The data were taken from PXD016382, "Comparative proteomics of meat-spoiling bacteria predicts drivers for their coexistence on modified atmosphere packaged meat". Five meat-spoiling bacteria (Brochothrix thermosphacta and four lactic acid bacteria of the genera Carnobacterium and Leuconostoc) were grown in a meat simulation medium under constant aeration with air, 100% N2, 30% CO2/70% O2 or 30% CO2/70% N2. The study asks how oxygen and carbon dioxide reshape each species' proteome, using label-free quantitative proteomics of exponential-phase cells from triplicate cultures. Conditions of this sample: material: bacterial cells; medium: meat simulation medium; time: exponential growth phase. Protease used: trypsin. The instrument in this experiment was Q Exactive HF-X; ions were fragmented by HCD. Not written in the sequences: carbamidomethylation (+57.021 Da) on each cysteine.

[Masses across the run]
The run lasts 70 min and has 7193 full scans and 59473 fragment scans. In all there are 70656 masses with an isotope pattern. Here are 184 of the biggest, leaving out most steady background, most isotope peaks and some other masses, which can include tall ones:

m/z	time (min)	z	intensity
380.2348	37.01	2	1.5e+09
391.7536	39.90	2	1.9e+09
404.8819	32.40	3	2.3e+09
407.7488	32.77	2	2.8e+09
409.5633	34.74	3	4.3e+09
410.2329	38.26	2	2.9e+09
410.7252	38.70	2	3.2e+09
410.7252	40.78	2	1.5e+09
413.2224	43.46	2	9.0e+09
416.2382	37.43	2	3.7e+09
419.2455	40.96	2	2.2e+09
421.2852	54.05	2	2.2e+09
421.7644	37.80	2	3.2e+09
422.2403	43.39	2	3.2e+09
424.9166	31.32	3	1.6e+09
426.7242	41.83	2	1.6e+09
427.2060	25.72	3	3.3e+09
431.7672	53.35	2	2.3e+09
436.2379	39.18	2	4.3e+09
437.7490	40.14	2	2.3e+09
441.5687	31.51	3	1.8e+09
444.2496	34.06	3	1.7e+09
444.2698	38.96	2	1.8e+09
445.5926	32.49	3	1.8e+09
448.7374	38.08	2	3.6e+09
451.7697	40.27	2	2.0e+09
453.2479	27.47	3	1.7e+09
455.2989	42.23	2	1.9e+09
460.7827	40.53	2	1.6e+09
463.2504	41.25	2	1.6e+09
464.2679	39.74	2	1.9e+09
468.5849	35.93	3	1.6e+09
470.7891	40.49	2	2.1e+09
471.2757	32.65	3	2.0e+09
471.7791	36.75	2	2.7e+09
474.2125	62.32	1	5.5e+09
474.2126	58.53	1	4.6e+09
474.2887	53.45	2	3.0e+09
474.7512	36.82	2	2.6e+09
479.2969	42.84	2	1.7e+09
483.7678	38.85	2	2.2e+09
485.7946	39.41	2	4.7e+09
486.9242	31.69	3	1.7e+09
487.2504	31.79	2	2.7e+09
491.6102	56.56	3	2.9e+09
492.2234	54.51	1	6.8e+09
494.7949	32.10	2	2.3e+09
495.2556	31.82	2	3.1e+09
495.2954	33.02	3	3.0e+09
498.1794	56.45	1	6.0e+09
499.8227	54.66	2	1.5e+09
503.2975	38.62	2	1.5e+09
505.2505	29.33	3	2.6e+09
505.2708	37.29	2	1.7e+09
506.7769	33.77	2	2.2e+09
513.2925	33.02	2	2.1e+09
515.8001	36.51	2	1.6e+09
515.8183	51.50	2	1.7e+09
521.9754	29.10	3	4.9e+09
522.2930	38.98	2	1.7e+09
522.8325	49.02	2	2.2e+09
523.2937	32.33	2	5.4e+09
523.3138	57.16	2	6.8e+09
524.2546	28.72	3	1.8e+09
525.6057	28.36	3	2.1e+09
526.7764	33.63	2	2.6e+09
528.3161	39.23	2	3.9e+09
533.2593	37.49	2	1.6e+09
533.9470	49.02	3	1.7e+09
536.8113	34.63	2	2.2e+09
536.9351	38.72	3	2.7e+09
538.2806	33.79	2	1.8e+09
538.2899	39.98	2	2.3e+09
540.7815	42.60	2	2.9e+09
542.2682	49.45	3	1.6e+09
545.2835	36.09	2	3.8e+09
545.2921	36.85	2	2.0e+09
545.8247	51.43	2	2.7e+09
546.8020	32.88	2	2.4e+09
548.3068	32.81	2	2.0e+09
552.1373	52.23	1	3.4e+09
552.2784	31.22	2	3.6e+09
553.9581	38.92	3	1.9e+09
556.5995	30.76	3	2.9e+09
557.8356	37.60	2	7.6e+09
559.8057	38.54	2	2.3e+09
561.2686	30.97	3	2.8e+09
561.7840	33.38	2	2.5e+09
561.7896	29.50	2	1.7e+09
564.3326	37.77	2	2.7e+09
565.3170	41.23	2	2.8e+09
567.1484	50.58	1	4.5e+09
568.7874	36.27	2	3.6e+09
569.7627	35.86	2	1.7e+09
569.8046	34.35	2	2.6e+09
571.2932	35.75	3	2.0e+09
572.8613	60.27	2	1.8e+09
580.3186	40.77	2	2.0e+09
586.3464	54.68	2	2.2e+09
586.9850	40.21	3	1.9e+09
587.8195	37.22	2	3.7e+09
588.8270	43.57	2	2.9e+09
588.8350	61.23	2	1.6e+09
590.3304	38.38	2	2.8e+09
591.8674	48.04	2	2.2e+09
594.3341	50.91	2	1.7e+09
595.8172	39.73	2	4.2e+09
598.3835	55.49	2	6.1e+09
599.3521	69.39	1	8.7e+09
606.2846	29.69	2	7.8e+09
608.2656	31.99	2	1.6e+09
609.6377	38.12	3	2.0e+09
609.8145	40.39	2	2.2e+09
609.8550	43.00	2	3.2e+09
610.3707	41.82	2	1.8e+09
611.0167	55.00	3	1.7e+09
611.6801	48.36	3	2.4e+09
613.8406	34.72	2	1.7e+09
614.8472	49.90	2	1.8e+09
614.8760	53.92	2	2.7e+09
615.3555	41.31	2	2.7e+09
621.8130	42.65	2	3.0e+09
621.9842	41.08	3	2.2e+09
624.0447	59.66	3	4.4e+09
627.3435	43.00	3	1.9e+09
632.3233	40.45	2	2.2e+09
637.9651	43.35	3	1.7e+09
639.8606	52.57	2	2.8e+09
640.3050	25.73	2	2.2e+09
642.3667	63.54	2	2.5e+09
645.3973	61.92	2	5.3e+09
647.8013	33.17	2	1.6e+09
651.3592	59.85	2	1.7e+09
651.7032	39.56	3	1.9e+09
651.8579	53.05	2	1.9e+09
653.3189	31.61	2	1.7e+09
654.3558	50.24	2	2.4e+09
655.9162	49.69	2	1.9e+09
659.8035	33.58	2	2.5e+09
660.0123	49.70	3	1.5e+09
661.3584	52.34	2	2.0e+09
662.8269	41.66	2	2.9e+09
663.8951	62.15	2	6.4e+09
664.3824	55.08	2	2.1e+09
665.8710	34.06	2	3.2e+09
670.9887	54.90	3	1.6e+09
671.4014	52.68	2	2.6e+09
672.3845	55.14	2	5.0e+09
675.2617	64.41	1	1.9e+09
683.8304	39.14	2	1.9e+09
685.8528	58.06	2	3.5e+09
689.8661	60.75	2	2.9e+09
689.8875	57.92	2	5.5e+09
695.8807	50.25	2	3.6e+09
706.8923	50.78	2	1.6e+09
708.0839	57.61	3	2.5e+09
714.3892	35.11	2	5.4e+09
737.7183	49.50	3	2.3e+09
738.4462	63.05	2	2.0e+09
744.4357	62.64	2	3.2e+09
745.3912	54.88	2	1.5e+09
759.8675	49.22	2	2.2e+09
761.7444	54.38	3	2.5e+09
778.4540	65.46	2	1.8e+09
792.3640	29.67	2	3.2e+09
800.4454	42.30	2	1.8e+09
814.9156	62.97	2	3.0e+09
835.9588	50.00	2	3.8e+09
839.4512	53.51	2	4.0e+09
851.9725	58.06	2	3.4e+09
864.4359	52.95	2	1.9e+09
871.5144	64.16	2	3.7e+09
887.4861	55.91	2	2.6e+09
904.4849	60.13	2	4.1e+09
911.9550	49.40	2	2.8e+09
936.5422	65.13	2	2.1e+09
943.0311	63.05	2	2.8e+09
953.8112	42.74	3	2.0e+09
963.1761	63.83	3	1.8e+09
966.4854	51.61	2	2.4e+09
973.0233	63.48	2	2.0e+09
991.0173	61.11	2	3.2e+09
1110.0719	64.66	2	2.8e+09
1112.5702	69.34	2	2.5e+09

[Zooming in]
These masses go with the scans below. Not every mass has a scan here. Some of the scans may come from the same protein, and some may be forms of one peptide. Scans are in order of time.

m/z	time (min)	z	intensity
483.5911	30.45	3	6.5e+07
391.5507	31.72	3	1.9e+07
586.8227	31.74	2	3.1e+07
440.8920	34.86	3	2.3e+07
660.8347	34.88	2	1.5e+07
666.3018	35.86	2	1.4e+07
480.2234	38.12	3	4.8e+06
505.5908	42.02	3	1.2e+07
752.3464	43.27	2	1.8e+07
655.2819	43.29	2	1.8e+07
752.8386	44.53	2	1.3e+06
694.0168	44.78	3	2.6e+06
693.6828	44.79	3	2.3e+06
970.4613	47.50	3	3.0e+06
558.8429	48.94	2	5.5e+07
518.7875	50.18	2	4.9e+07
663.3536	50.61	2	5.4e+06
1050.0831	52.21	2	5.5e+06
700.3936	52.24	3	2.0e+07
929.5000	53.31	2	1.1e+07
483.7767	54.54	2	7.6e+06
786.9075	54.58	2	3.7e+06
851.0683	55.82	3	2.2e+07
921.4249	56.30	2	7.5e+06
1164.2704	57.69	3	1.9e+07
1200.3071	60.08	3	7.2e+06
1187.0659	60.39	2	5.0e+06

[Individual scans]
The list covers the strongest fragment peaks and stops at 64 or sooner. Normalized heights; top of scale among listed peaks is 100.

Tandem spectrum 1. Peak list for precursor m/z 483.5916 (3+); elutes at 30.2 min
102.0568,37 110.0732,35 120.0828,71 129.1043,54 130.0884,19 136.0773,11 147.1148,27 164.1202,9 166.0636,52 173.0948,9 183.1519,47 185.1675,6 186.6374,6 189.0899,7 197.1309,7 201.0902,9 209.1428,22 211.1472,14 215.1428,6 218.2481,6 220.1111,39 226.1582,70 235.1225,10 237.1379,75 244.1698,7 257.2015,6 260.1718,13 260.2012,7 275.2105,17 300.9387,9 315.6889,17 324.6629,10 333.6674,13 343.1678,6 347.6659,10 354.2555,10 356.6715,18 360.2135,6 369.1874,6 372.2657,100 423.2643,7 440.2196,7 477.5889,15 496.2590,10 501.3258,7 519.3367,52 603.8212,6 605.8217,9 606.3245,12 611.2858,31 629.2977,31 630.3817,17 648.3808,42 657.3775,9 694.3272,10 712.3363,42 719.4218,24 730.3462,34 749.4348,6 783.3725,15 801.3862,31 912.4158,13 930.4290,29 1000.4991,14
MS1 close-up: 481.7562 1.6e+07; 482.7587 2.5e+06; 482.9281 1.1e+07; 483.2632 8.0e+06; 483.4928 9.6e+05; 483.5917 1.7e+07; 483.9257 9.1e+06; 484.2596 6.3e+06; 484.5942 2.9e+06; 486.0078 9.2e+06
Match: ELRDDTAEFPKK
Confidence: 0.99
Lower-ranked matches: none in contention
Matched peaks: 102.0568 a1; 120.0828 immonium F; 129.1043 y1-H2O; 130.0884 y1-NH3; 147.1148 y1; 173.0948 int TA; 186.6374 y3(2+); 201.0902 int AE; 215.1428 a2; 226.1582 int PK; 257.2015 y2-H2O; 260.1718 y4(2+); 275.2105 y2; 315.6889 y5-H2O(2+); 354.2555 y3-H2O; 356.6715 b6-H2O(2+); 360.2135 y6(2+); 372.2657 y3; 477.5889 prec-H2O(3+); 496.2590 b4-H2O; 501.3258 y4-H2O; 519.3367 y4; 603.8212 y10(2+); 611.2858 b5-H2O; 629.2977 b5; 648.3808 y5; 712.3363 b6-H2O; 719.4218 y6; 730.3462 b6; 783.3725 b7-H2O; 801.3862 b7; 912.4158 b8-H2O; 930.4290 b8

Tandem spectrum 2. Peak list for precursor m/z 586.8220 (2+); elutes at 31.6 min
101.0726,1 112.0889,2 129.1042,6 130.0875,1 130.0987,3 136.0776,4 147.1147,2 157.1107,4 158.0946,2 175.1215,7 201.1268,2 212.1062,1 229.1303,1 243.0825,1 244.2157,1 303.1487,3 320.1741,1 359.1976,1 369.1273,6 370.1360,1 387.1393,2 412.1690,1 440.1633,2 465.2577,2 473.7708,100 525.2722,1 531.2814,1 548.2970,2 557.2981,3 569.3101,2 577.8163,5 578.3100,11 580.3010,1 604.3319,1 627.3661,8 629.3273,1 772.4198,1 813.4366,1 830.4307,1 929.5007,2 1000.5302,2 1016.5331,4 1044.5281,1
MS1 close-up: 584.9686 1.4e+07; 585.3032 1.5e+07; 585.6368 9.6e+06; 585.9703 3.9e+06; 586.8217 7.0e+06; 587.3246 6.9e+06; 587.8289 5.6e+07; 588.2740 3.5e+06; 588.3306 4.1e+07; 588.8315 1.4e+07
Match: RPVSEMIQGR
Confidence: 0.90
Lower-ranked matches: none in contention
Matched peaks: 101.0726 immonium Q; 112.0889 immonium R-NH3; 157.1107 y1-H2O; 158.0946 y1-NH3; 175.1215 y1; 569.3101 b5; 577.8163 prec-H2O(2+); 578.3100 prec-NH3(2+); 604.3319 y5; 813.4366 b7; 1016.5331 y9

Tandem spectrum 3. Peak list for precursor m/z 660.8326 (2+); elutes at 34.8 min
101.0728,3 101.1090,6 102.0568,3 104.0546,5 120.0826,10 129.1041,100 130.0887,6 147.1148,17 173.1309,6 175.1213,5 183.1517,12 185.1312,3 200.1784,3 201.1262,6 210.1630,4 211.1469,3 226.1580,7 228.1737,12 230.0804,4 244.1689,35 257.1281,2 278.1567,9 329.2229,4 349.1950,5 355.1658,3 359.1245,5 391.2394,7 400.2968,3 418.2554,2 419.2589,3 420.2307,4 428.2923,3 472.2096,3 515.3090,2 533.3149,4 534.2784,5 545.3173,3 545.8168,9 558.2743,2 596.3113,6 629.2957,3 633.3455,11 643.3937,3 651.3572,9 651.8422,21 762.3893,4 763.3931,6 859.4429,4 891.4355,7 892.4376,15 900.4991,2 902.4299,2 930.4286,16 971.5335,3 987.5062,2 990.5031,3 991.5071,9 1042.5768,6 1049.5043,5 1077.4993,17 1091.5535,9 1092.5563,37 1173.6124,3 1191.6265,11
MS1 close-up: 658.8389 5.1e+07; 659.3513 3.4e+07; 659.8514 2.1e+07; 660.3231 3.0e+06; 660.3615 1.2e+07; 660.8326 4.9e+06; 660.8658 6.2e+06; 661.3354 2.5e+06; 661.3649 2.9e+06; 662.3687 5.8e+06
Compared with scan 1, this peptide measures about 128.10 Da lighter. Shared peaks include scan 1's b5, b8 and y1. Moved by the same mass: scan 1's y3 to 244.1689 (y2 here), y4 to 391.2394 (y3 here).
Match: ELRDDTAEFPK
Confidence: 0.99
Lower-ranked matches: none in contention
Matched peaks: 101.1090 immonium K; 102.0568 a1; 120.0826 immonium F; 129.1041 y1-H2O; 130.0887 y1-NH3; 147.1148 y1; 226.1580 y2-H2O; 244.1689 y2; 391.2394 y3; 596.3113 y10(2+); 629.2957 b5; 902.4299 a8; 930.4286 b8; 1049.5043 a9; 1077.4993 b9; 1173.6124 y10-H2O; 1191.6265 y10
Likely interfering peptide: KVTVEEVNAAMK [z=2] - 228.1737 b2; 278.1567 y2; 329.2229 b3; 349.1950 y3; 420.2307 y4; 428.2923 b4; 534.2784 y5; 633.3455 y6; 762.3893 y7; 891.4355 y8; 990.5031 y9; 1091.5535 y10

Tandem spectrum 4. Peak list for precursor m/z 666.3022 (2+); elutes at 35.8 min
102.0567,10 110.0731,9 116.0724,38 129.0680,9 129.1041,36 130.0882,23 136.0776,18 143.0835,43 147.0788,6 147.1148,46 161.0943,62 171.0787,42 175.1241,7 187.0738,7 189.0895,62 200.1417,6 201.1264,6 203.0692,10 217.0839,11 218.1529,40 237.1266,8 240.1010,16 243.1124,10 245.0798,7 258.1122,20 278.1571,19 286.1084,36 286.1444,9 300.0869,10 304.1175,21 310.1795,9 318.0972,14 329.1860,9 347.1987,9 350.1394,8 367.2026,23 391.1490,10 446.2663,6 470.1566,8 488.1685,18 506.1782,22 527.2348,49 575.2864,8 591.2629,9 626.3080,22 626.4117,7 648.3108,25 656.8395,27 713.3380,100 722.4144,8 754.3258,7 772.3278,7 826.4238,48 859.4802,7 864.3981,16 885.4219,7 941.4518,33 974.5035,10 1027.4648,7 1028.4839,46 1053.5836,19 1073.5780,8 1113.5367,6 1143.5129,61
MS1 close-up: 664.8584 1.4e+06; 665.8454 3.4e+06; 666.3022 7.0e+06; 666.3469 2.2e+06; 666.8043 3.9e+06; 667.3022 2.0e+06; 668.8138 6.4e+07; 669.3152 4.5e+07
Match: STDSDISVCGYK
Confidence: 0.99
Lower-ranked matches: none in contention
Matched peaks: 129.1041 y1-H2O; 130.0882 y1-NH3; 136.0776 immonium Y; 147.1148 y1; 161.0943 a2; 171.0787 b2-H2O; 189.0895 b2; 201.1264 int IS; 203.0692 int DS; 217.0839 int TD; 286.1084 b3-H2O; 300.0869 int DSD-H2O; 304.1175 b3; 310.1795 y2; 318.0972 int DSD; 367.2026 y3; 391.1490 b4; 488.1685 b5-H2O; 506.1782 b5; 527.2348 y4; 626.3080 y5; 713.3380 y6; 826.4238 y7; 941.4518 y8; 1028.4839 y9; 1143.5129 y10

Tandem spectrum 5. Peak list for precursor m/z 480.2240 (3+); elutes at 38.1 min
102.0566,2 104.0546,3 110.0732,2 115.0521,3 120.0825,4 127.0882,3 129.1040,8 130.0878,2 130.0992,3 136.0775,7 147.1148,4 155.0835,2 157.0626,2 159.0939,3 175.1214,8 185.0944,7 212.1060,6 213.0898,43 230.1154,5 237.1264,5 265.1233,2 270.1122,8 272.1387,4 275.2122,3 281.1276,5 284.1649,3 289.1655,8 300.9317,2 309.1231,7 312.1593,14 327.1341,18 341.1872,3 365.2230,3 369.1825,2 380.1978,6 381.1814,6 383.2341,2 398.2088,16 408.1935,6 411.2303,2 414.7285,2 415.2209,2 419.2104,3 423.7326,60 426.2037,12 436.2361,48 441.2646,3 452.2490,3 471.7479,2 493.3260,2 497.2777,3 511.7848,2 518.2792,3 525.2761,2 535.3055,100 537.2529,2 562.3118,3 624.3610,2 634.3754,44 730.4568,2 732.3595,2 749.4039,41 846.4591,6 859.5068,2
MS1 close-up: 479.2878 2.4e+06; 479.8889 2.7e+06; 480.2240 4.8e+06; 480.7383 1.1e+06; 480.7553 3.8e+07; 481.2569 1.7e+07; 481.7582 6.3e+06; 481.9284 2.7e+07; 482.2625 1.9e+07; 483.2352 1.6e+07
Match: NSYTGCMMAFKK at M+1
Confidence: 0.30
Lower-ranked matches: none in contention
Matched peaks: 104.0546 immonium M; 120.0825 immonium F; 130.0878 y1-NH3; 136.0775 immonium Y; 147.1148 y1; 275.2122 y2; 537.2529 y9(2+); 624.3610 y5

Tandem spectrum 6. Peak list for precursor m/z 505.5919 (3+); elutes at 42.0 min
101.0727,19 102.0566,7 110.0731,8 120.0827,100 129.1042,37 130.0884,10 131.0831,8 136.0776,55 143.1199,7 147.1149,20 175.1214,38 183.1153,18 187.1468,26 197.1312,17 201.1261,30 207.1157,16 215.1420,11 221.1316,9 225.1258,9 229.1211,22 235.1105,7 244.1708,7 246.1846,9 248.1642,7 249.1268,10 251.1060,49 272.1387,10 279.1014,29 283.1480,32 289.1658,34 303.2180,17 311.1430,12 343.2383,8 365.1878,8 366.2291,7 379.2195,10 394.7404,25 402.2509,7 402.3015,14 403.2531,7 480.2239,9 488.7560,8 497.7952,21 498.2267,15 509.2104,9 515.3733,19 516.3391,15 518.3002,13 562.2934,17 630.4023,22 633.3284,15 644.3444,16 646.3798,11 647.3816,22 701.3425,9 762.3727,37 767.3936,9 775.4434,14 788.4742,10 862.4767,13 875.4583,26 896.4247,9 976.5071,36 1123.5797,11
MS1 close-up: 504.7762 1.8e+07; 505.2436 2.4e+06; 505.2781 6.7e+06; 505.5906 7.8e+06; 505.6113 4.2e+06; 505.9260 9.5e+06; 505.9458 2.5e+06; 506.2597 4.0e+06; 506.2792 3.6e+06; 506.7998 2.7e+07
Match: IDYFTIEDNKEK
Confidence: 0.99
Lower-ranked matches: none in contention
Matched peaks: 102.0566 immonium E; 120.0827 immonium F; 129.1042 y1-H2O; 130.0884 y1-NH3; 136.0776 immonium Y; 147.1149 y1; 201.1261 a2; 229.1211 b2; 488.7560 y8(2+); 518.3002 y4; 562.2934 y9(2+); 633.3284 y5; 701.3425 y11(2+); 762.3727 y6; 875.4583 y7; 976.5071 y8; 1123.5797 y9

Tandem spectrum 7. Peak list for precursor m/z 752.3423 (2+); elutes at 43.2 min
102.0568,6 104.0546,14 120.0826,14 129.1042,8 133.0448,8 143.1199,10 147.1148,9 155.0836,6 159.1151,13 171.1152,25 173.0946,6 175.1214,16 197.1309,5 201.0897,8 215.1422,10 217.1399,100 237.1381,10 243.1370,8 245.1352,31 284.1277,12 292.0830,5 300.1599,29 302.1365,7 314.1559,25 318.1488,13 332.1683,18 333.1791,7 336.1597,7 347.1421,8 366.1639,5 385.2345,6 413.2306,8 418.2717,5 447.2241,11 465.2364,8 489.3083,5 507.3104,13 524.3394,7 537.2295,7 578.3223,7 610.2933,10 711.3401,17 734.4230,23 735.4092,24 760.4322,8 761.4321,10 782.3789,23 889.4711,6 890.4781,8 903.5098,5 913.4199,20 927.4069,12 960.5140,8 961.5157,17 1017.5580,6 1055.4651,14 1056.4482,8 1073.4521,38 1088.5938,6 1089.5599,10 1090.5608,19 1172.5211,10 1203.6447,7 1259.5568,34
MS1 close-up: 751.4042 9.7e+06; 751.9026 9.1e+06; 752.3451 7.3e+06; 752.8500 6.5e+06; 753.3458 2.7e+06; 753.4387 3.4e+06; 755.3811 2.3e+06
Match: MISVCMATYNGEK
Confidence: 0.90
Lower-ranked matches: none in contention
Matched peaks: 102.0568 immonium E; 104.0546 immonium M; 129.1042 y1-H2O; 133.0448 immonium C(cam); 147.1148 y1; 155.0836 int AT-H2O; 173.0946 int AT; 217.1399 a2; 245.1352 b2; 292.0830 int CM; 314.1559 b3-H2O; 318.1488 int ATY-H2O; 332.1683 b3; 333.1791 y3; 336.1597 int ATY; 347.1421 int SVC; 413.2306 b4-H2O; 447.2241 y4; 537.2295 y9(2+); 610.2933 y5; 711.3401 y6; 782.3789 y7; 913.4199 y8; 1073.4521 y9; 1172.5211 y10; 1259.5568 y11
Likely interfering peptide: VAEIEAEGDVATGIK [z=2] - 171.1152 b2; 300.1599 b3; 418.2717 y4; 489.3083 y5; 760.4322 y8; 889.4711 y9; 960.5140 y10; 1089.5599 y11

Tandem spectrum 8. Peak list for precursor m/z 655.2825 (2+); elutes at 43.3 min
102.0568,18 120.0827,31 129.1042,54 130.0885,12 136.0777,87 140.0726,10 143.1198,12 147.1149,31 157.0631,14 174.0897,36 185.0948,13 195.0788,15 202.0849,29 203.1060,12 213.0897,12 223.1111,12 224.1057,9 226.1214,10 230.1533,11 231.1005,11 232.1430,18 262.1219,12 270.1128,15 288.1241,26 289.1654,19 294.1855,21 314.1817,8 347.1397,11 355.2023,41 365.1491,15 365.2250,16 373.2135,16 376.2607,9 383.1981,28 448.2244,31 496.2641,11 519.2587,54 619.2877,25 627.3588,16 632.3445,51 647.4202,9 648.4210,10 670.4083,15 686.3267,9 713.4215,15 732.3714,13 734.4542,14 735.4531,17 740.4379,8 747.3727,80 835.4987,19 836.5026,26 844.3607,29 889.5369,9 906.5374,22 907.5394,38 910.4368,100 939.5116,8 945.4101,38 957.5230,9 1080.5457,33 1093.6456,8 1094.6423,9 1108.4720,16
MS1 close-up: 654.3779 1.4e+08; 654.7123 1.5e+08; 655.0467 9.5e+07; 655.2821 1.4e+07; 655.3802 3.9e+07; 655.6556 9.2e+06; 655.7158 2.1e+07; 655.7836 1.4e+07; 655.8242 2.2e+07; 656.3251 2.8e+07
Match: NSYTGCMMAFK
Confidence: 0.99
Lower-ranked matches: none in contention
Matched peaks: 120.0827 immonium F; 129.1042 y1-H2O; 130.0885 y1-NH3; 136.0777 immonium Y; 147.1149 y1; 174.0897 a2; 202.0849 b2; 294.1855 y2; 347.1397 b3-H2O; 365.1491 b3; 365.2250 y3; 496.2641 y4; 844.3607 y7; 945.4101 y8; 1108.4720 y9
Likely interfering peptide: ETGLYDLASEGR [z=2] - 231.1005 b2; 232.1430 y2; 288.1241 b3; 519.2587 y5; 632.3445 y6; 747.3727 y7; 910.4368 y8; 1080.5457 y10

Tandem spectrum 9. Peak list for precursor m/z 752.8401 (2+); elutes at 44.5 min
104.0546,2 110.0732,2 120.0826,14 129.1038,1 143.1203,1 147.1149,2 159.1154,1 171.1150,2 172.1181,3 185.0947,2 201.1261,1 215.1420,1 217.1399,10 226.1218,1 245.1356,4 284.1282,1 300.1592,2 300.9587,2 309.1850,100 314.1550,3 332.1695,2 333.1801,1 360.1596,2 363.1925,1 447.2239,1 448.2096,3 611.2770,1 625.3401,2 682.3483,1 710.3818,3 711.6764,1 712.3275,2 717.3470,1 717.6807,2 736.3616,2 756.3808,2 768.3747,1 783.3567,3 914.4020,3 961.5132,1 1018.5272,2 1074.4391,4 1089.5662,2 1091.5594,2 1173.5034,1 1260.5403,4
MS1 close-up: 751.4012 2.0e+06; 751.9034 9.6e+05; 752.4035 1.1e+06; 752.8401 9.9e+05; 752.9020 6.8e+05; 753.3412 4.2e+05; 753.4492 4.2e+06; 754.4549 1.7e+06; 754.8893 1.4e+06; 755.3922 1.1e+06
Compared with scan 7, this peptide measures about 1.00 Da heavier. Shared peaks include that scan's b2, b3, y1 and y3. Shifted by that mass: scan 7's y4 to 448.2096, y5 to 611.2770, y6 to 712.3275, y7 to 783.3567, y8 to 914.4020.
Match: MISVCMATYN(+0.98)GEK
Confidence: 0.98
Lower-ranked matches: none in contention
Matched peaks: 104.0546 immonium M; 129.1038 y1-H2O; 147.1149 y1; 217.1399 a2; 245.1356 b2; 314.1550 b3-H2O; 332.1695 b3; 333.1801 y3; 448.2096 y4; 611.2770 y5; 712.3275 y6; 783.3567 y7; 914.4020 y8; 1074.4391 y9; 1173.5034 y10; 1260.5403 y11

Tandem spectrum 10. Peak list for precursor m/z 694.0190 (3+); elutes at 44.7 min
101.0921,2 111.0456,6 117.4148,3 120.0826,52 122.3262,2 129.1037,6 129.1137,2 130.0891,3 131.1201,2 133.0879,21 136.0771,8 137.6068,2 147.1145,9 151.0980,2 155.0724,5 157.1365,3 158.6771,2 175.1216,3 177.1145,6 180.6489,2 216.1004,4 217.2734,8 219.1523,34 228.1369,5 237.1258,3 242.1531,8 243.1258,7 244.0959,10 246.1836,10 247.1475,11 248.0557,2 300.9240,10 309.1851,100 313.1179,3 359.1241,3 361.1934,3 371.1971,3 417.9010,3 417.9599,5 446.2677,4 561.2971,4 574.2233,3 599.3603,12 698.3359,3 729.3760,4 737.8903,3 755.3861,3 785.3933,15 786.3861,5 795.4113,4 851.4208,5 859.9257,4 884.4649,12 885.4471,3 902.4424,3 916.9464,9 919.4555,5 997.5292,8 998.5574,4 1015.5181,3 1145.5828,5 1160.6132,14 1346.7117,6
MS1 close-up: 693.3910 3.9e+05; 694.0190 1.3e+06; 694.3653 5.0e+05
Match: VFNEDQSVYLVSHDAEVK at M+1
Confidence: 0.99
Lower-ranked matches: none in contention
Matched peaks: 120.0826 immonium F; 129.1037 y1-H2O; 130.0891 y1-NH3; 136.0771 immonium Y; 147.1145 y1; 216.1004 int QS; 219.1523 a2; 244.0959 int NE; 246.1836 y2; 247.1475 b2; 359.1241 int NED; 361.1934 b3; 446.2677 y4; 561.2971 y5; 729.3760 y13-NH3(2+); 737.8903 y13(2+); 785.3933 y7; 786.3861 y14-H2O(2+); 795.4113 y14(2+); 851.4208 y15-NH3(2+); 859.9257 y15(2+); 884.4649 y8; 916.9464 y16(2+); 997.5292 y9; 1160.6132 y10; 1346.7117 y12

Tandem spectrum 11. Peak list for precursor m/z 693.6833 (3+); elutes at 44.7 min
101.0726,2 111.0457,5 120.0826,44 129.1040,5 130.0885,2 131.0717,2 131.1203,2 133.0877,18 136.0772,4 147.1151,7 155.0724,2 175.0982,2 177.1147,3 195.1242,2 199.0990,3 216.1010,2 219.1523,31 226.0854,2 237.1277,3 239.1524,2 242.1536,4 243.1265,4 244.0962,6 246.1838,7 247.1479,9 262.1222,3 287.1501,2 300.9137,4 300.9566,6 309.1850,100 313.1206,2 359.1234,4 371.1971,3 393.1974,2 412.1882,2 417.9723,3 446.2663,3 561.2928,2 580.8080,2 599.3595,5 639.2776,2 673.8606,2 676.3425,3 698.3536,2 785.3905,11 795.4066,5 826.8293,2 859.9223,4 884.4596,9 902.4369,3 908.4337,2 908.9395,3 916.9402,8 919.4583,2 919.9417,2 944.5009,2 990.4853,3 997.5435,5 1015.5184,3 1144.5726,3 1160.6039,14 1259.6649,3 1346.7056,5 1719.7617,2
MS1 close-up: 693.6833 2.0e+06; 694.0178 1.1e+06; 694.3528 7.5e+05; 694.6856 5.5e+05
Match: VFNEDQSVYLVSHDAEVK
Confidence: 0.99
Lower-ranked matches: none in contention
Matched peaks: 101.0726 immonium Q; 120.0826 immonium F; 129.1040 y1-H2O; 130.0885 y1-NH3; 136.0772 immonium Y; 147.1151 y1; 216.1010 int QS; 219.1523 a2; 226.0854 int NE-H2O; 244.0962 int NE; 246.1838 y2; 247.1479 b2; 262.1222 int FN; 359.1234 int NED; 393.1974 y7(2+); 446.2663 y4; 561.2928 y5; 580.8080 y10(2+); 673.8606 y12(2+); 698.3536 y6; 785.3905 y7; 795.4066 y14(2+); 859.9223 y15(2+); 884.4596 y8; 908.4337 y16-NH3(2+); 908.9395 y16-NH3(2+) 13C; 916.9402 y16(2+); 990.4853 y17(2+); 997.5435 y9; 1160.6039 y10; 1259.6649 y11; 1346.7056 y12

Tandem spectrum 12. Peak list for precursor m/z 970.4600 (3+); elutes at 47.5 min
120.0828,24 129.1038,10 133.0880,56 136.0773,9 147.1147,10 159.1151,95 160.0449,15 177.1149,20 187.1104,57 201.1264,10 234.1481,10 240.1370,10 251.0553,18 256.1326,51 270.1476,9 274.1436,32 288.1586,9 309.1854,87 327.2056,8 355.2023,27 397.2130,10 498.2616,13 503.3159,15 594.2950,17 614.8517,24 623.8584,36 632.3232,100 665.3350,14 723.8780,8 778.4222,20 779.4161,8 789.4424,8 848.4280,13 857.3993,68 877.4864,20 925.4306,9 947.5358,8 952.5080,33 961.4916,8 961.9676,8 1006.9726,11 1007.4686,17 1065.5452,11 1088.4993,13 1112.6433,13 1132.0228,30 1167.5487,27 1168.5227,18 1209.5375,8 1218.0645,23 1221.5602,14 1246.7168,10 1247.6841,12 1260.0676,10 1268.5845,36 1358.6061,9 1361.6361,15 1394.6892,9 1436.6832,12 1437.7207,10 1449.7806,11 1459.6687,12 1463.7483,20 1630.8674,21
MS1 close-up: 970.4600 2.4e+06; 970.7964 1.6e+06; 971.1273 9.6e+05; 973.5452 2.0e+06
Match: SVSVTTASYYNYITHGNNSTSYTYSK at M+1
Confidence: 0.99
Lower-ranked matches: none in contention
Matched peaks: 129.1038 y1-H2O; 136.0773 immonium Y; 147.1147 y1; 159.1151 a2; 187.1104 b2; 234.1481 y2; 256.1326 b3-H2O; 270.1476 int SVT-H2O; 274.1436 b3; 288.1586 int SVT; 355.2023 b4-H2O; 397.2130 y3; 498.2616 y4; 925.4306 y16(2+); 1006.9726 y17(2+); 1007.4686 y17(2+) 13C; 1088.4993 y18(2+); 1132.0228 y19(2+); 1167.5487 y20(2+); 1209.5375 y21-NH3(2+); 1218.0645 y21(2+); 1221.5602 y11; 1260.0676 y22-NH3(2+); 1268.5845 y22(2+); 1358.6061 y12; 1361.6361 y24(2+); 1459.6687 y13

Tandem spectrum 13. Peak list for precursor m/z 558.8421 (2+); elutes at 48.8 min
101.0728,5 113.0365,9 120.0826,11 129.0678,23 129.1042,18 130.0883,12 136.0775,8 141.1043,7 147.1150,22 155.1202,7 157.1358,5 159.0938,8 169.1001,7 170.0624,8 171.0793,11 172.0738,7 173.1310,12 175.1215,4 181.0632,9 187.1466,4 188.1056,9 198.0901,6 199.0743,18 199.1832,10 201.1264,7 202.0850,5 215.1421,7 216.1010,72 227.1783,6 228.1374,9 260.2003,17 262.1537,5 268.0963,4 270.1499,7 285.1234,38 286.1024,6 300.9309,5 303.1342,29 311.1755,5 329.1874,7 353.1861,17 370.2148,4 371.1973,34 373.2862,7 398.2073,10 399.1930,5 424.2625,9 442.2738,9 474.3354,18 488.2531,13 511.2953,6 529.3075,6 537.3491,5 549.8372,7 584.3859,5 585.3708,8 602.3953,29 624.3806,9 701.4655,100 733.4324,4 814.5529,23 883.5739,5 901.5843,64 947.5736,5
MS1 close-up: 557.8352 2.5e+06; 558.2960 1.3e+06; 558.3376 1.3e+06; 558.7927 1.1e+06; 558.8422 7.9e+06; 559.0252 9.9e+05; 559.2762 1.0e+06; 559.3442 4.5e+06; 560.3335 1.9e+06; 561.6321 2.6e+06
Match: TNSIVQTIIK
Confidence: 0.99
Lower-ranked matches: none in contention
Matched peaks: 101.0728 immonium Q; 129.1042 y1-H2O; 130.0883 y1-NH3; 147.1150 y1; 173.1310 int SI-CO; 187.1466 int TI-CO; 188.1056 a2; 198.0901 b2-H2O; 199.0743 b2-NH3; 199.1832 int II-CO; 201.1264 int SI; 202.0850 int NS; 215.1421 int TI; 216.1010 b2; 227.1783 int II; 228.1374 int VQ; 260.2003 y2; 285.1234 b3-H2O; 303.1342 b3; 311.1755 int VQT-H2O; 329.1874 int VQT; 373.2862 y3; 398.2073 b4-H2O; 399.1930 b4-NH3; 442.2738 int IVQT; 474.3354 y4; 549.8372 prec-H2O(2+); 584.3859 y5-H2O; 585.3708 y5-NH3; 602.3953 y5; 701.4655 y6; 814.5529 y7; 883.5739 y8-H2O; 901.5843 y8

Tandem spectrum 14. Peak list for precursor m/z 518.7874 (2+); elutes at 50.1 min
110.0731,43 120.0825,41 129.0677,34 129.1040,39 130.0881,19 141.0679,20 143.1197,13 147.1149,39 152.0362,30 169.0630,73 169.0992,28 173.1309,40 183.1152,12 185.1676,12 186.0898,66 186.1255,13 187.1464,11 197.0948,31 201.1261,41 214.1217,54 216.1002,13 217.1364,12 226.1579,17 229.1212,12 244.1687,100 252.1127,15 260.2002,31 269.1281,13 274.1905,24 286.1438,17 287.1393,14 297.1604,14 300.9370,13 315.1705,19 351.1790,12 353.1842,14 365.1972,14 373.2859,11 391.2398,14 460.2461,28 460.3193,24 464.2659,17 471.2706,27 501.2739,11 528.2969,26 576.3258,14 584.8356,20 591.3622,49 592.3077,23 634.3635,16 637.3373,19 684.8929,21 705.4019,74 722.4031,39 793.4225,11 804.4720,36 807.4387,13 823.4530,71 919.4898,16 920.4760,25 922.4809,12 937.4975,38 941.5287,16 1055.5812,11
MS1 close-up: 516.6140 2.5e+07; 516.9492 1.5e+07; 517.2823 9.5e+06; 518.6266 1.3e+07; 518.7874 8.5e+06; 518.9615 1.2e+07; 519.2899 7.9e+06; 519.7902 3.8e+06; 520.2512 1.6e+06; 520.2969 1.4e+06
Match: VNTMMSILK
Confidence: 0.99
Lower-ranked matches: none in contention
Matched peaks: 129.1040 y1-H2O; 130.0881 y1-NH3; 147.1149 y1; 186.1255 a2; 197.0948 b2-NH3; 214.1217 b2; 260.2002 y2; 297.1604 b3-H2O; 315.1705 b3; 373.2859 y3; 460.2461 y8-H2O(2+); 460.3193 y4; 591.3622 y5; 722.4031 y6; 823.4530 y7; 919.4898 y8-H2O; 920.4760 y8-NH3; 937.4975 y8
Likely interfering peptide: GQTVINHVLSNFPK [z=3] - 186.0898 b2; 244.1687 y2; 287.1393 b3; 391.2398 y3; 705.4019 y6; 804.4720 y7; 941.5287 y8; 1055.5812 y9

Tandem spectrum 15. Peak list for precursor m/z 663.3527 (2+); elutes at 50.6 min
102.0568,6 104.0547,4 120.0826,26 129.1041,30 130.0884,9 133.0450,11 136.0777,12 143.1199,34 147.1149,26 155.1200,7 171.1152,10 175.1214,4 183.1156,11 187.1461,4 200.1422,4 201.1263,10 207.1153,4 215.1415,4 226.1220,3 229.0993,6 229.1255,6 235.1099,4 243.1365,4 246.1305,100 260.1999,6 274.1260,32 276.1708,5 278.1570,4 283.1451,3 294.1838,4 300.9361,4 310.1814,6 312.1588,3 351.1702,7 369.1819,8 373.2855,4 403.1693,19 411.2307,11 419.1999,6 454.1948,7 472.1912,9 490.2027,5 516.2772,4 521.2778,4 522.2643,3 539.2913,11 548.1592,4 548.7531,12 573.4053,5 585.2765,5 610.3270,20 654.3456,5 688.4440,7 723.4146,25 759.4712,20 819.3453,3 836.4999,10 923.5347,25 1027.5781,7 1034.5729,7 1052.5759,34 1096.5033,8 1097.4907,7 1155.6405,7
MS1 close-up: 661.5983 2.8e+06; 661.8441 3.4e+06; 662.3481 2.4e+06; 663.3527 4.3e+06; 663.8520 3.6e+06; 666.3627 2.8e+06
Match: CLESILAQTYK
Confidence: 0.99
Lower-ranked matches: none in contention
Matched peaks: 102.0568 immonium E; 129.1041 y1-H2O; 130.0884 y1-NH3; 133.0450 a1; 136.0777 immonium Y; 147.1149 y1; 183.1156 int SI-H2O; 201.1263 int SI; 215.1415 int LE-CO; 243.1365 int LE; 246.1305 a2; 274.1260 b2; 310.1814 y2; 403.1693 b3; 411.2307 y3; 472.1912 b4-H2O; 490.2027 b4; 521.2778 y4-H2O; 522.2643 y4-NH3; 539.2913 y4; 585.2765 b5-H2O; 610.3270 y5; 654.3456 prec-H2O(2+); 723.4146 y6; 836.4999 y7; 923.5347 y8; 1034.5729 y9-H2O; 1052.5759 y9

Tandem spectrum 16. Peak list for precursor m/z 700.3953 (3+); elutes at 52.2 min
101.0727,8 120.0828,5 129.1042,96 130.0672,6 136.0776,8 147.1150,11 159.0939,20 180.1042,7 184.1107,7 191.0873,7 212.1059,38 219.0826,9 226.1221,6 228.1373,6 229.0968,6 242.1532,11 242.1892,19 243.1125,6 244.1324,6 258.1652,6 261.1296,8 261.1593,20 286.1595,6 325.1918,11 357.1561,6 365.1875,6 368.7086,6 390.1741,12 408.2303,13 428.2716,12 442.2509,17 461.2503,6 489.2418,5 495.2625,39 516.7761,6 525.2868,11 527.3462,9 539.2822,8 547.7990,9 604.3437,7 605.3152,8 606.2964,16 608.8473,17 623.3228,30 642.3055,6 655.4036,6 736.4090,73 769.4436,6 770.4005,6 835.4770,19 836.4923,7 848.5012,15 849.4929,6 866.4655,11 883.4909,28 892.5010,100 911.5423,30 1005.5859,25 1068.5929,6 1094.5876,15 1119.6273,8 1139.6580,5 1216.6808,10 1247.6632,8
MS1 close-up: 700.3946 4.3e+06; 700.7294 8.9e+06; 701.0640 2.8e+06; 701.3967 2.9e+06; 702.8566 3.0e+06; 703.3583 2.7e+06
Match: IKWVQNNPNLGVLQSFNK
Confidence: 0.99
Lower-ranked matches: none in contention
Matched peaks: 101.0727 immonium Q; 120.0828 immonium F; 129.1042 y1-H2O; 147.1150 y1; 159.0939 immonium W; 184.1107 int NP-CO; 212.1059 int NP; 228.1373 int VQ; 229.0968 int NN; 242.1532 int LQ; 242.1892 b2; 243.1125 int QN; 244.1324 y2-NH3; 258.1652 int WV-CO; 261.1593 y2; 286.1595 int WV; 325.1918 int PNL; 357.1561 int QNN; 368.7086 y6(2+); 408.2303 y3; 428.2716 b3; 442.2509 b7(2+); 495.2625 y4; 527.3462 b4; 539.2822 b9-NH3(2+); 547.7990 b9(2+); 604.3437 b10(2+); 605.3152 y5-H2O; 606.2964 y5-NH3; 608.8473 y11(2+); 623.3228 y5; 655.4036 b5; 736.4090 y6; 769.4436 b6; 835.4770 y7; 866.4655 b7-NH3; 883.4909 b7; 892.5010 y8; 1005.5859 y9; 1094.5876 b9; 1119.6273 y10; 1216.6808 y11; 1247.6632 b11-NH3
Likely interfering peptide: IM(+15.99)EVPVGEALIGR [z=2] - 261.1296 b2; 390.1741 b3; 489.2418 b4; 911.5423 y9; 1139.6580 y11

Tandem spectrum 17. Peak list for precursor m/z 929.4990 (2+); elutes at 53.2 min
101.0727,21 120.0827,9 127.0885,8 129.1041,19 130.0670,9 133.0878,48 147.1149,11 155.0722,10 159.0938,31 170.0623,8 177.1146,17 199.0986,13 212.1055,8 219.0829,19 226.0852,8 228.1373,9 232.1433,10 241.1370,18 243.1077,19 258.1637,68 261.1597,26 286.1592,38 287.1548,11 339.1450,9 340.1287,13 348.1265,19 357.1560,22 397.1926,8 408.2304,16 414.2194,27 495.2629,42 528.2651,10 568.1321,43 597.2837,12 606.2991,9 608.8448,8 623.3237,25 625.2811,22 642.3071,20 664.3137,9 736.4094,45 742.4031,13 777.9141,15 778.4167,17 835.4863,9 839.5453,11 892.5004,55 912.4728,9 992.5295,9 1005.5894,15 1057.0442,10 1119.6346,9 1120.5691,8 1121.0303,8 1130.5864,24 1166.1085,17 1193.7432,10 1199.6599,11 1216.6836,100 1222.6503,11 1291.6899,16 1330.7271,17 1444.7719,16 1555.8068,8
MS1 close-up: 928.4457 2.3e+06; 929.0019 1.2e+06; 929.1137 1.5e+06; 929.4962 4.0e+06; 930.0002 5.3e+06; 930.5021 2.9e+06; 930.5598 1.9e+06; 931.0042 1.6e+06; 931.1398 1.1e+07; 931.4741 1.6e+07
Against scan 16, the neutral mass is about 241.18 Da lighter. Recurring here: scan 16's y5, y6, y7, y8, y9, y10, y11 and y11(2+). Moved by the same mass: scan 16's b4 to 286.1592 (b2 here), b5 to 414.2194 (b3 here), b6 to 528.2651 (b4 here), b7 to 642.3071 (b5 here).
Match: WVQNNPNLGVLQSFNK
Confidence: 0.99
Lower-ranked matches: none in contention
Matched peaks: 101.0727 immonium Q; 120.0827 immonium F; 129.1041 y1-H2O; 147.1149 y1; 159.0938 immonium W; 212.1055 int NP; 228.1373 int VQ; 258.1637 a2; 261.1597 y2; 286.1592 b2; 357.1560 int QNN; 397.1926 b3-NH3; 408.2304 y3; 414.2194 b3; 495.2629 y4; 528.2651 b4; 606.2991 y5-NH3; 608.8448 y11(2+); 623.3237 y5; 625.2811 b5-NH3; 642.3071 b5; 736.4094 y6; 777.9141 y14-H2O(2+); 778.4167 y14-H2O(2+) 13C; 835.4863 y7; 892.5004 y8; 1005.5894 y9; 1119.6346 y10; 1199.6599 y11-NH3; 1216.6836 y11; 1330.7271 y12; 1444.7719 y13; 1555.8068 y14-NH3

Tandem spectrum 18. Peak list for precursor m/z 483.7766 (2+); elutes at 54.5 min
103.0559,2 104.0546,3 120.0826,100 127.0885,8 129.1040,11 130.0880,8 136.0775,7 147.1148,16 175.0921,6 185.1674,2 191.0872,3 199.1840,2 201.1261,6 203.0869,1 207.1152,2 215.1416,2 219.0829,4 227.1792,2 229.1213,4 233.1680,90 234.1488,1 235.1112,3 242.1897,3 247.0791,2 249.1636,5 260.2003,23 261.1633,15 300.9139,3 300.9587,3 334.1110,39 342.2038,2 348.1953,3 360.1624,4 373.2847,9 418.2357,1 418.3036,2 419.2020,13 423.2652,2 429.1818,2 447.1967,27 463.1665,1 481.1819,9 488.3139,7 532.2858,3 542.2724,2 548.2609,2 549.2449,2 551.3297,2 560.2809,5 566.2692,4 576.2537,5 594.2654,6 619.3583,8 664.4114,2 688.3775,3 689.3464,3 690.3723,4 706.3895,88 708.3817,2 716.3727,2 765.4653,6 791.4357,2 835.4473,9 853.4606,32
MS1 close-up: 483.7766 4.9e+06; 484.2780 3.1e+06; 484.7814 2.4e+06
Match: LFSMDIIK
Confidence: 0.99
Lower-ranked matches: none in contention
Matched peaks: 104.0546 immonium M; 120.0826 immonium F; 129.1040 y1-H2O; 130.0880 y1-NH3; 147.1148 y1; 191.0872 int SM-CO; 199.1840 int II-CO; 201.1261 int DI-CO; 207.1152 int FS-CO; 219.0829 int SM; 227.1792 int II; 229.1213 int DI; 233.1680 a2; 235.1112 int FS; 242.1897 y2-H2O; 247.0791 int MD; 260.2003 y2; 261.1633 b2; 334.1110 int SMD; 342.2038 int DII; 348.1953 b3; 360.1624 int MDI; 373.2847 y3; 447.1967 int SMDI; 481.1819 int FSMD; 488.3139 y4; 566.2692 a5; 576.2537 b5-H2O; 594.2654 b5; 619.3583 y5; 688.3775 y6-H2O; 689.3464 b6-H2O; 706.3895 y6; 835.4473 y7-H2O; 853.4606 y7

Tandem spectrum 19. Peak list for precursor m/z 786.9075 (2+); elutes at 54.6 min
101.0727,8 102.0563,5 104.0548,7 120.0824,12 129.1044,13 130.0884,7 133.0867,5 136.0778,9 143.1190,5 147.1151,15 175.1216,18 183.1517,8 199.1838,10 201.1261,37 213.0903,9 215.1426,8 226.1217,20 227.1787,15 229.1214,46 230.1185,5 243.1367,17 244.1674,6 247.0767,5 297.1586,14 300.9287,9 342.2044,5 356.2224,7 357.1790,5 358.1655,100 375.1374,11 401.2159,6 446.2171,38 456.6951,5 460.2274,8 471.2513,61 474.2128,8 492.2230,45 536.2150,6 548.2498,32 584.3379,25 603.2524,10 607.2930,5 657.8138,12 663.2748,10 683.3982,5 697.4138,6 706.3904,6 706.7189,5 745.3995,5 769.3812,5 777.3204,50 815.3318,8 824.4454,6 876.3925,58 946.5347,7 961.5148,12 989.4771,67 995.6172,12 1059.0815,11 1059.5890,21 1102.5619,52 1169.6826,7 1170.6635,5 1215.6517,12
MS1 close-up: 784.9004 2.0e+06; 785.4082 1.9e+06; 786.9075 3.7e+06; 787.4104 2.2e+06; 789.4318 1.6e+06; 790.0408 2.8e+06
Match: DLEIILVNDGSNDR
Confidence: 0.99
Lower-ranked matches: none in contention
Matched peaks: 102.0563 immonium E; 175.1216 y1; 199.1838 int II-CO; 201.1261 a2; 215.1426 int LE-CO; 227.1787 int II; 229.1214 b2; 243.1367 int LE; 356.2224 int LEI; 358.1655 b3; 471.2513 b4; 548.2498 y5; 584.3379 b5; 663.2748 y6; 777.3204 y7; 876.3925 y8; 989.4771 y9; 1102.5619 y10; 1215.6517 y11

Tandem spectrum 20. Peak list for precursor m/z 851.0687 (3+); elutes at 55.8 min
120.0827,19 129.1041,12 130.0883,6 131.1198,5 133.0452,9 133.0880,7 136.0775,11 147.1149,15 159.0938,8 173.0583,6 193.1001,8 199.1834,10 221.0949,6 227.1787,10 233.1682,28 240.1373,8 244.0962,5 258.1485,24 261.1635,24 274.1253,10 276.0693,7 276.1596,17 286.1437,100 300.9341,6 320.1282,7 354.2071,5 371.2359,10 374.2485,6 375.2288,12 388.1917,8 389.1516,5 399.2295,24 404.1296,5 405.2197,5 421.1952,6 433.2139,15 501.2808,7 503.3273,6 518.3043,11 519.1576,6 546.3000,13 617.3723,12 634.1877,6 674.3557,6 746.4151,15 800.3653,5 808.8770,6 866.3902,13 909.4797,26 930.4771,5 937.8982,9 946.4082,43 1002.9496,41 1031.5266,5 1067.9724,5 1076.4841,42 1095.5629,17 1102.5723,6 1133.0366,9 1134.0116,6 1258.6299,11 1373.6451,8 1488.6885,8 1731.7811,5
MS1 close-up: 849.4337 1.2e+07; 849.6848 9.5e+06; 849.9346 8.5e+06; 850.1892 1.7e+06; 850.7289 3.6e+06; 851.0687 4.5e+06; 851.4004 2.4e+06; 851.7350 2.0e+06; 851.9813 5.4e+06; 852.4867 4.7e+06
Match: GDILFLCDQDDYWYENKVEK at M+1
Confidence: 0.99
Lower-ranked matches: none in contention
Matched peaks: 120.0827 immonium F; 129.1041 y1-H2O; 130.0883 y1-NH3; 133.0452 immonium C(cam); 136.0775 immonium Y; 147.1149 y1; 159.0938 immonium W; 173.0583 b2; 199.1834 int IL-CO; 227.1787 int IL; 233.1682 int LF-CO; 244.0962 int DQ; 258.1485 a3; 261.1635 int LF; 274.1253 int LC; 276.0693 int CD; 276.1596 y2; 286.1437 b3; 371.2359 a4; 374.2485 int ILF; 375.2288 y3; 389.1516 int LCD; 399.2295 b4; 404.1296 int CDQ; 421.1952 int FLC; 503.3273 y4; 518.3043 a5; 519.1576 int CDQD; 546.3000 b5; 617.3723 y5; 746.4151 y6; 800.3653 y12-NH3(2+); 808.8770 y12(2+); 866.3902 y13(2+); 909.4797 y7; 937.8982 y14-NH3(2+); 946.4082 y14(2+); 1002.9496 y15(2+); 1067.9724 y16-NH3(2+); 1076.4841 y16(2+); 1095.5629 y8; 1133.0366 y17(2+); 1258.6299 y9; 1373.6451 y10; 1488.6885 y11; 1731.7811 y13

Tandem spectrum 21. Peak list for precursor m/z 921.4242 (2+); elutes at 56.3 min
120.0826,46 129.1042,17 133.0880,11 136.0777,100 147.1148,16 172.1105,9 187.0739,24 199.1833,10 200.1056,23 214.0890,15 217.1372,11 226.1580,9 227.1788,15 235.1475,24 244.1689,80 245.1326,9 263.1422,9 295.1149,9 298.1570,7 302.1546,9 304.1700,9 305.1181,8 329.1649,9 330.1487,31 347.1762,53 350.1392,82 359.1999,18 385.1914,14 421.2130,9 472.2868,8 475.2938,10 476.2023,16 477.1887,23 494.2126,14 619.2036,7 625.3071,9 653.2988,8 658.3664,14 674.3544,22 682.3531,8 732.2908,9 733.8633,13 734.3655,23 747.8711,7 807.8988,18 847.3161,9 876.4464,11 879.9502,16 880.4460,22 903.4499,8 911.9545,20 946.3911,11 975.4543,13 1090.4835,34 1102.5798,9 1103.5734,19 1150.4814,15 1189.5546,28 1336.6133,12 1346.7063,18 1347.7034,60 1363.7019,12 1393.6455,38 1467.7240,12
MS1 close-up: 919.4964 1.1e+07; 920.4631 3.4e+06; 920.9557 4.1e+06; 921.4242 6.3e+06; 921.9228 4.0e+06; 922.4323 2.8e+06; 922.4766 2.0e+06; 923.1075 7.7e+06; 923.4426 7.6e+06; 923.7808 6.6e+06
Match: GEYVGFVDSDDWIDPK
Confidence: 0.99
Lower-ranked matches: none in contention
Matched peaks: 120.0826 immonium F; 129.1042 y1-H2O; 136.0777 immonium Y; 147.1148 y1; 187.0739 b2; 226.1580 y2-H2O; 235.1475 int YV-CO; 244.1689 y2; 263.1422 int YV; 304.1700 int VGF; 350.1392 b3; 359.1999 y3; 472.2868 y4; 625.3071 a6; 653.2988 b6; 658.3664 y5; 734.3655 b7-H2O; 975.4543 y8; 1090.4835 y9; 1189.5546 y10; 1336.6133 y11; 1393.6455 y12

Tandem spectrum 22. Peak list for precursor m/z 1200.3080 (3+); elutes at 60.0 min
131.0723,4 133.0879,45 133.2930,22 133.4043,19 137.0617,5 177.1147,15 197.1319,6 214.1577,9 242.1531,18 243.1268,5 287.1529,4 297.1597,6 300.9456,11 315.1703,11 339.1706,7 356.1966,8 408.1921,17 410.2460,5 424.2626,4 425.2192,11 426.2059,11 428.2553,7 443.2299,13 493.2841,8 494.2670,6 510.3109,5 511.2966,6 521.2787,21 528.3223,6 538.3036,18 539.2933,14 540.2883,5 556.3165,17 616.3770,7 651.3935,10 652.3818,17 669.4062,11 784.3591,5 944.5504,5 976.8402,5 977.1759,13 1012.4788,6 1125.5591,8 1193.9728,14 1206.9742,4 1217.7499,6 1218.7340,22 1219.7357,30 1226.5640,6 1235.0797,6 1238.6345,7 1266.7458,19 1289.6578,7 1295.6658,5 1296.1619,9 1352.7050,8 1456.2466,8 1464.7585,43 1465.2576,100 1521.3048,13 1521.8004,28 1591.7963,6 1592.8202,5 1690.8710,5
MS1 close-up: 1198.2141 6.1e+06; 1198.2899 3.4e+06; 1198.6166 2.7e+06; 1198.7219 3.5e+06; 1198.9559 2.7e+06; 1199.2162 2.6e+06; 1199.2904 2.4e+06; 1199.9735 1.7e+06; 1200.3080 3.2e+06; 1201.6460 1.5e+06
Match: QLNSILPQLNESDEVIIVDDSSKDNTINLIEK at M+2
Confidence: 0.80
Lower-ranked matches: QLNSILPQLN(+0.98)ESDEVIIVDDSSKDNTINLIEK at M+1 (prob. 0.05)
Deamidation and a 13C precursor both add about 1 Da.
Matched peaks under the best match: 214.1577 a2; 242.1531 b2; 297.1597 int LNS-H2O; 315.1703 int LNS; 339.1706 b3-NH3; 356.1966 b3; 425.2192 b4-H2O; 426.2059 b4-NH3; 428.2553 int LNSI; 443.2299 b4; 528.3223 a5; 538.3036 b5-H2O; 539.2933 b5-NH3; 556.3165 b5; 616.3770 y5; 651.3935 b6-H2O; 652.3818 b6-NH3; 669.4062 b6; 944.5504 y8; 1193.9728 prec-NH3(3+); 1238.6345 y22(2+); 1295.6658 y23(2+); 1296.1619 y23(2+) 13C; 1456.2466 y26-NH3(2+); 1464.7585 y26(2+); 1465.2576 y26(2+) 13C; 1521.3048 y27(2+); 1521.8004 y27(2+) 13C; 1591.7963 y14; 1690.8710 y15

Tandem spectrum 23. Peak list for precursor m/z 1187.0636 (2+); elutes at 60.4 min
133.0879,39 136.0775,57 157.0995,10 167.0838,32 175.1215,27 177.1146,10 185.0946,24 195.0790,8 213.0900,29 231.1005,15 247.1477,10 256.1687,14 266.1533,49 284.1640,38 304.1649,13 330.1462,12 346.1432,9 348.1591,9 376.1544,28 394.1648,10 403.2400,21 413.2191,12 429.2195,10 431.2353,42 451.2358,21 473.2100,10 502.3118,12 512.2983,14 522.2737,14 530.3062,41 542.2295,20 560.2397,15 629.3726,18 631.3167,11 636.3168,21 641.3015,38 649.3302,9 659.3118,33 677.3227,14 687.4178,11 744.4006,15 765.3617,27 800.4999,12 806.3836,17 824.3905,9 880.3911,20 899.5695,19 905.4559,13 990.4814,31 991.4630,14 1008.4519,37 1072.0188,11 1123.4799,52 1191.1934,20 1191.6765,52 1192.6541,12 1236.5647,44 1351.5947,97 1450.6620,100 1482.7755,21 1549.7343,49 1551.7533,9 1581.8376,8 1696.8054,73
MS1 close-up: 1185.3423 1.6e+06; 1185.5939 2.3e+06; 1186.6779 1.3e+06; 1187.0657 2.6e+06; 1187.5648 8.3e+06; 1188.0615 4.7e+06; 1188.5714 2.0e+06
Match: ETYPSVFVVDLDQDENAFER
Confidence: 0.99
Lower-ranked matches: none in contention
Matched peaks: 136.0775 immonium Y; 157.0995 int PS-CO; 167.0838 int PS-H2O; 175.1215 y1; 185.0946 int PS; 213.0900 b2-H2O; 231.1005 b2; 247.1477 int VF; 266.1533 int PSV-H2O; 284.1640 int PSV; 304.1649 y2; 330.1462 int YPS-H2O; 348.1591 int YPS; 376.1544 b3-H2O; 394.1648 b3; 431.2353 int PSVF; 451.2358 y3; 473.2100 b4-H2O; 522.2737 y4; 530.3062 int PSVFV; 560.2397 b5-H2O; 629.3726 int PSVFVV; 636.3168 y5; 649.3302 a6; 659.3118 b6-H2O; 677.3227 b6; 765.3617 y6; 806.3836 b7-H2O; 824.3905 b7; 880.3911 y7; 905.4559 b8-H2O; 990.4814 y17(2+); 1008.4519 y8; 1072.0188 y18(2+); 1123.4799 y9; 1236.5647 y10; 1351.5947 y11; 1450.6620 y12; 1549.7343 y13; 1696.8054 y14

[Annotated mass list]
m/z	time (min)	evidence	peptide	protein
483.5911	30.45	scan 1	ELRDDTAEFPKK	Glycosyltransferase family 2 protein (A0A2R7ZXP6)
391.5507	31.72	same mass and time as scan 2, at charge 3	RPVSEMIQGR	Glycosyltransferase family 2 protein (A0A2R7ZXP6)
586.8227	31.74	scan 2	RPVSEMIQGR	Glycosyltransferase family 2 protein (A0A2R7ZXP6)
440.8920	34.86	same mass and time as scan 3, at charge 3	ELRDDTAEFPK	Glycosyltransferase family 2 protein (A0A2R7ZXP6)
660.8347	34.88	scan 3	ELRDDTAEFPK	Glycosyltransferase family 2 protein (A0A2R7ZXP6)
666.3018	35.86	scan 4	STDSDISVCGYK	Glycosyltransferase 2-like domain-containing protein (A0A2R7ZYX1)
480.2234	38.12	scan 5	NSYTGCMMAFKK at M+1 (only a guess)	Glycosyltransferase family 2 protein (A0A2R7ZXP6), if the peptide is right
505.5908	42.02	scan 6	IDYFTIEDNKEK	Glycosyltransferase 2-like domain-containing protein (A0A2R7ZYX1)
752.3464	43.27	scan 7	MISVCMATYNGEK	Glycosyltransferase family 2 protein (A0A2R7ZXP6)
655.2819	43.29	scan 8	NSYTGCMMAFK	Glycosyltransferase family 2 protein (A0A2R7ZXP6)
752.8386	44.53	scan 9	MISVCMATYN(+0.98)GEK	Glycosyltransferase family 2 protein (A0A2R7ZXP6)
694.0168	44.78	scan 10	VFNEDQSVYLVSHDAEVK at M+1	Glycosyltransferase family 2 protein (A0A2R7ZXP6)
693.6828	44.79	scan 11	VFNEDQSVYLVSHDAEVK	Glycosyltransferase family 2 protein (A0A2R7ZXP6)
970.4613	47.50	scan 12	SVSVTTASYYNYITHGNNSTSYTYSK at M+1	Glycosyltransferase 2-like domain-containing protein (A0A2R7ZYX1)
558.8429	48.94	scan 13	TNSIVQTIIK	Glycosyltransferase family 2 protein (A0A2R7ZXP6)
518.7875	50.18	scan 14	VNTMMSILK	Glycosyltransferase family 2 protein (A0A2R7ZXP6)
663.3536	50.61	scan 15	CLESILAQTYK	Glycosyltransferase 2-like domain-containing protein (A0A2R7ZYX1)
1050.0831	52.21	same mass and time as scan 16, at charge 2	IKWVQNNPNLGVLQSFNK	Glycosyltransferase family 2 protein (A0A2R7ZXP6)
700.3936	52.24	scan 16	IKWVQNNPNLGVLQSFNK	Glycosyltransferase family 2 protein (A0A2R7ZXP6)
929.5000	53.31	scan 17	WVQNNPNLGVLQSFNK	Glycosyltransferase family 2 protein (A0A2R7ZXP6)
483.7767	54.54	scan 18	LFSMDIIK	Glycosyltransferase 2-like domain-containing protein (A0A2R7ZYX1)
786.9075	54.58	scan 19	DLEIILVNDGSNDR	Glycosyltransferase 2-like domain-containing protein (A0A2R7ZYX1)
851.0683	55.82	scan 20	GDILFLCDQDDYWYENKVEK at M+1	Glycosyltransferase family 2 protein (A0A2R7ZXP6)
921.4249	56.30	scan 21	GEYVGFVDSDDWIDPK	Glycosyltransferase 2-like domain-containing protein (A0A2R7ZYX1)
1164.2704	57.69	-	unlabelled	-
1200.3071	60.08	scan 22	QLNSILPQLNESDEVIIVDDSSKDNTINLIEK at M+2 (uncertain)	Glycosyltransferase family 2 protein (A0A2R7ZXP6)
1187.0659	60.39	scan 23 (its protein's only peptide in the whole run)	ETYPSVFVVDLDQDENAFER	Veg family protein (A0A2R8A3H6) (rests on one peptide)

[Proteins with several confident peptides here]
- Scans 1, 2, 3, 7, 8, 9, 10, 11, 13, 14, 16, 17, 20 and 22: 12 peptides of Glycosyltransferase family 2 protein (CKN69_00245, A0A2R7ZXP6). These scans cover residues 1-13, 18-49, 57-74, 81-100, 104-121, 141-161, 163-174 and 215-233 of its 243 residues. Scan 5 may belong here too.
- Scans 4, 6, 12, 15, 18, 19 and 21: 7 peptides of Glycosyltransferase 2-like domain-containing protein (CKN69_01965, A0A2R7ZYX1). These scans cover residues 18-42, 80-95, 106-117, 128-139, 157-164 and 193-218 of its 315 residues.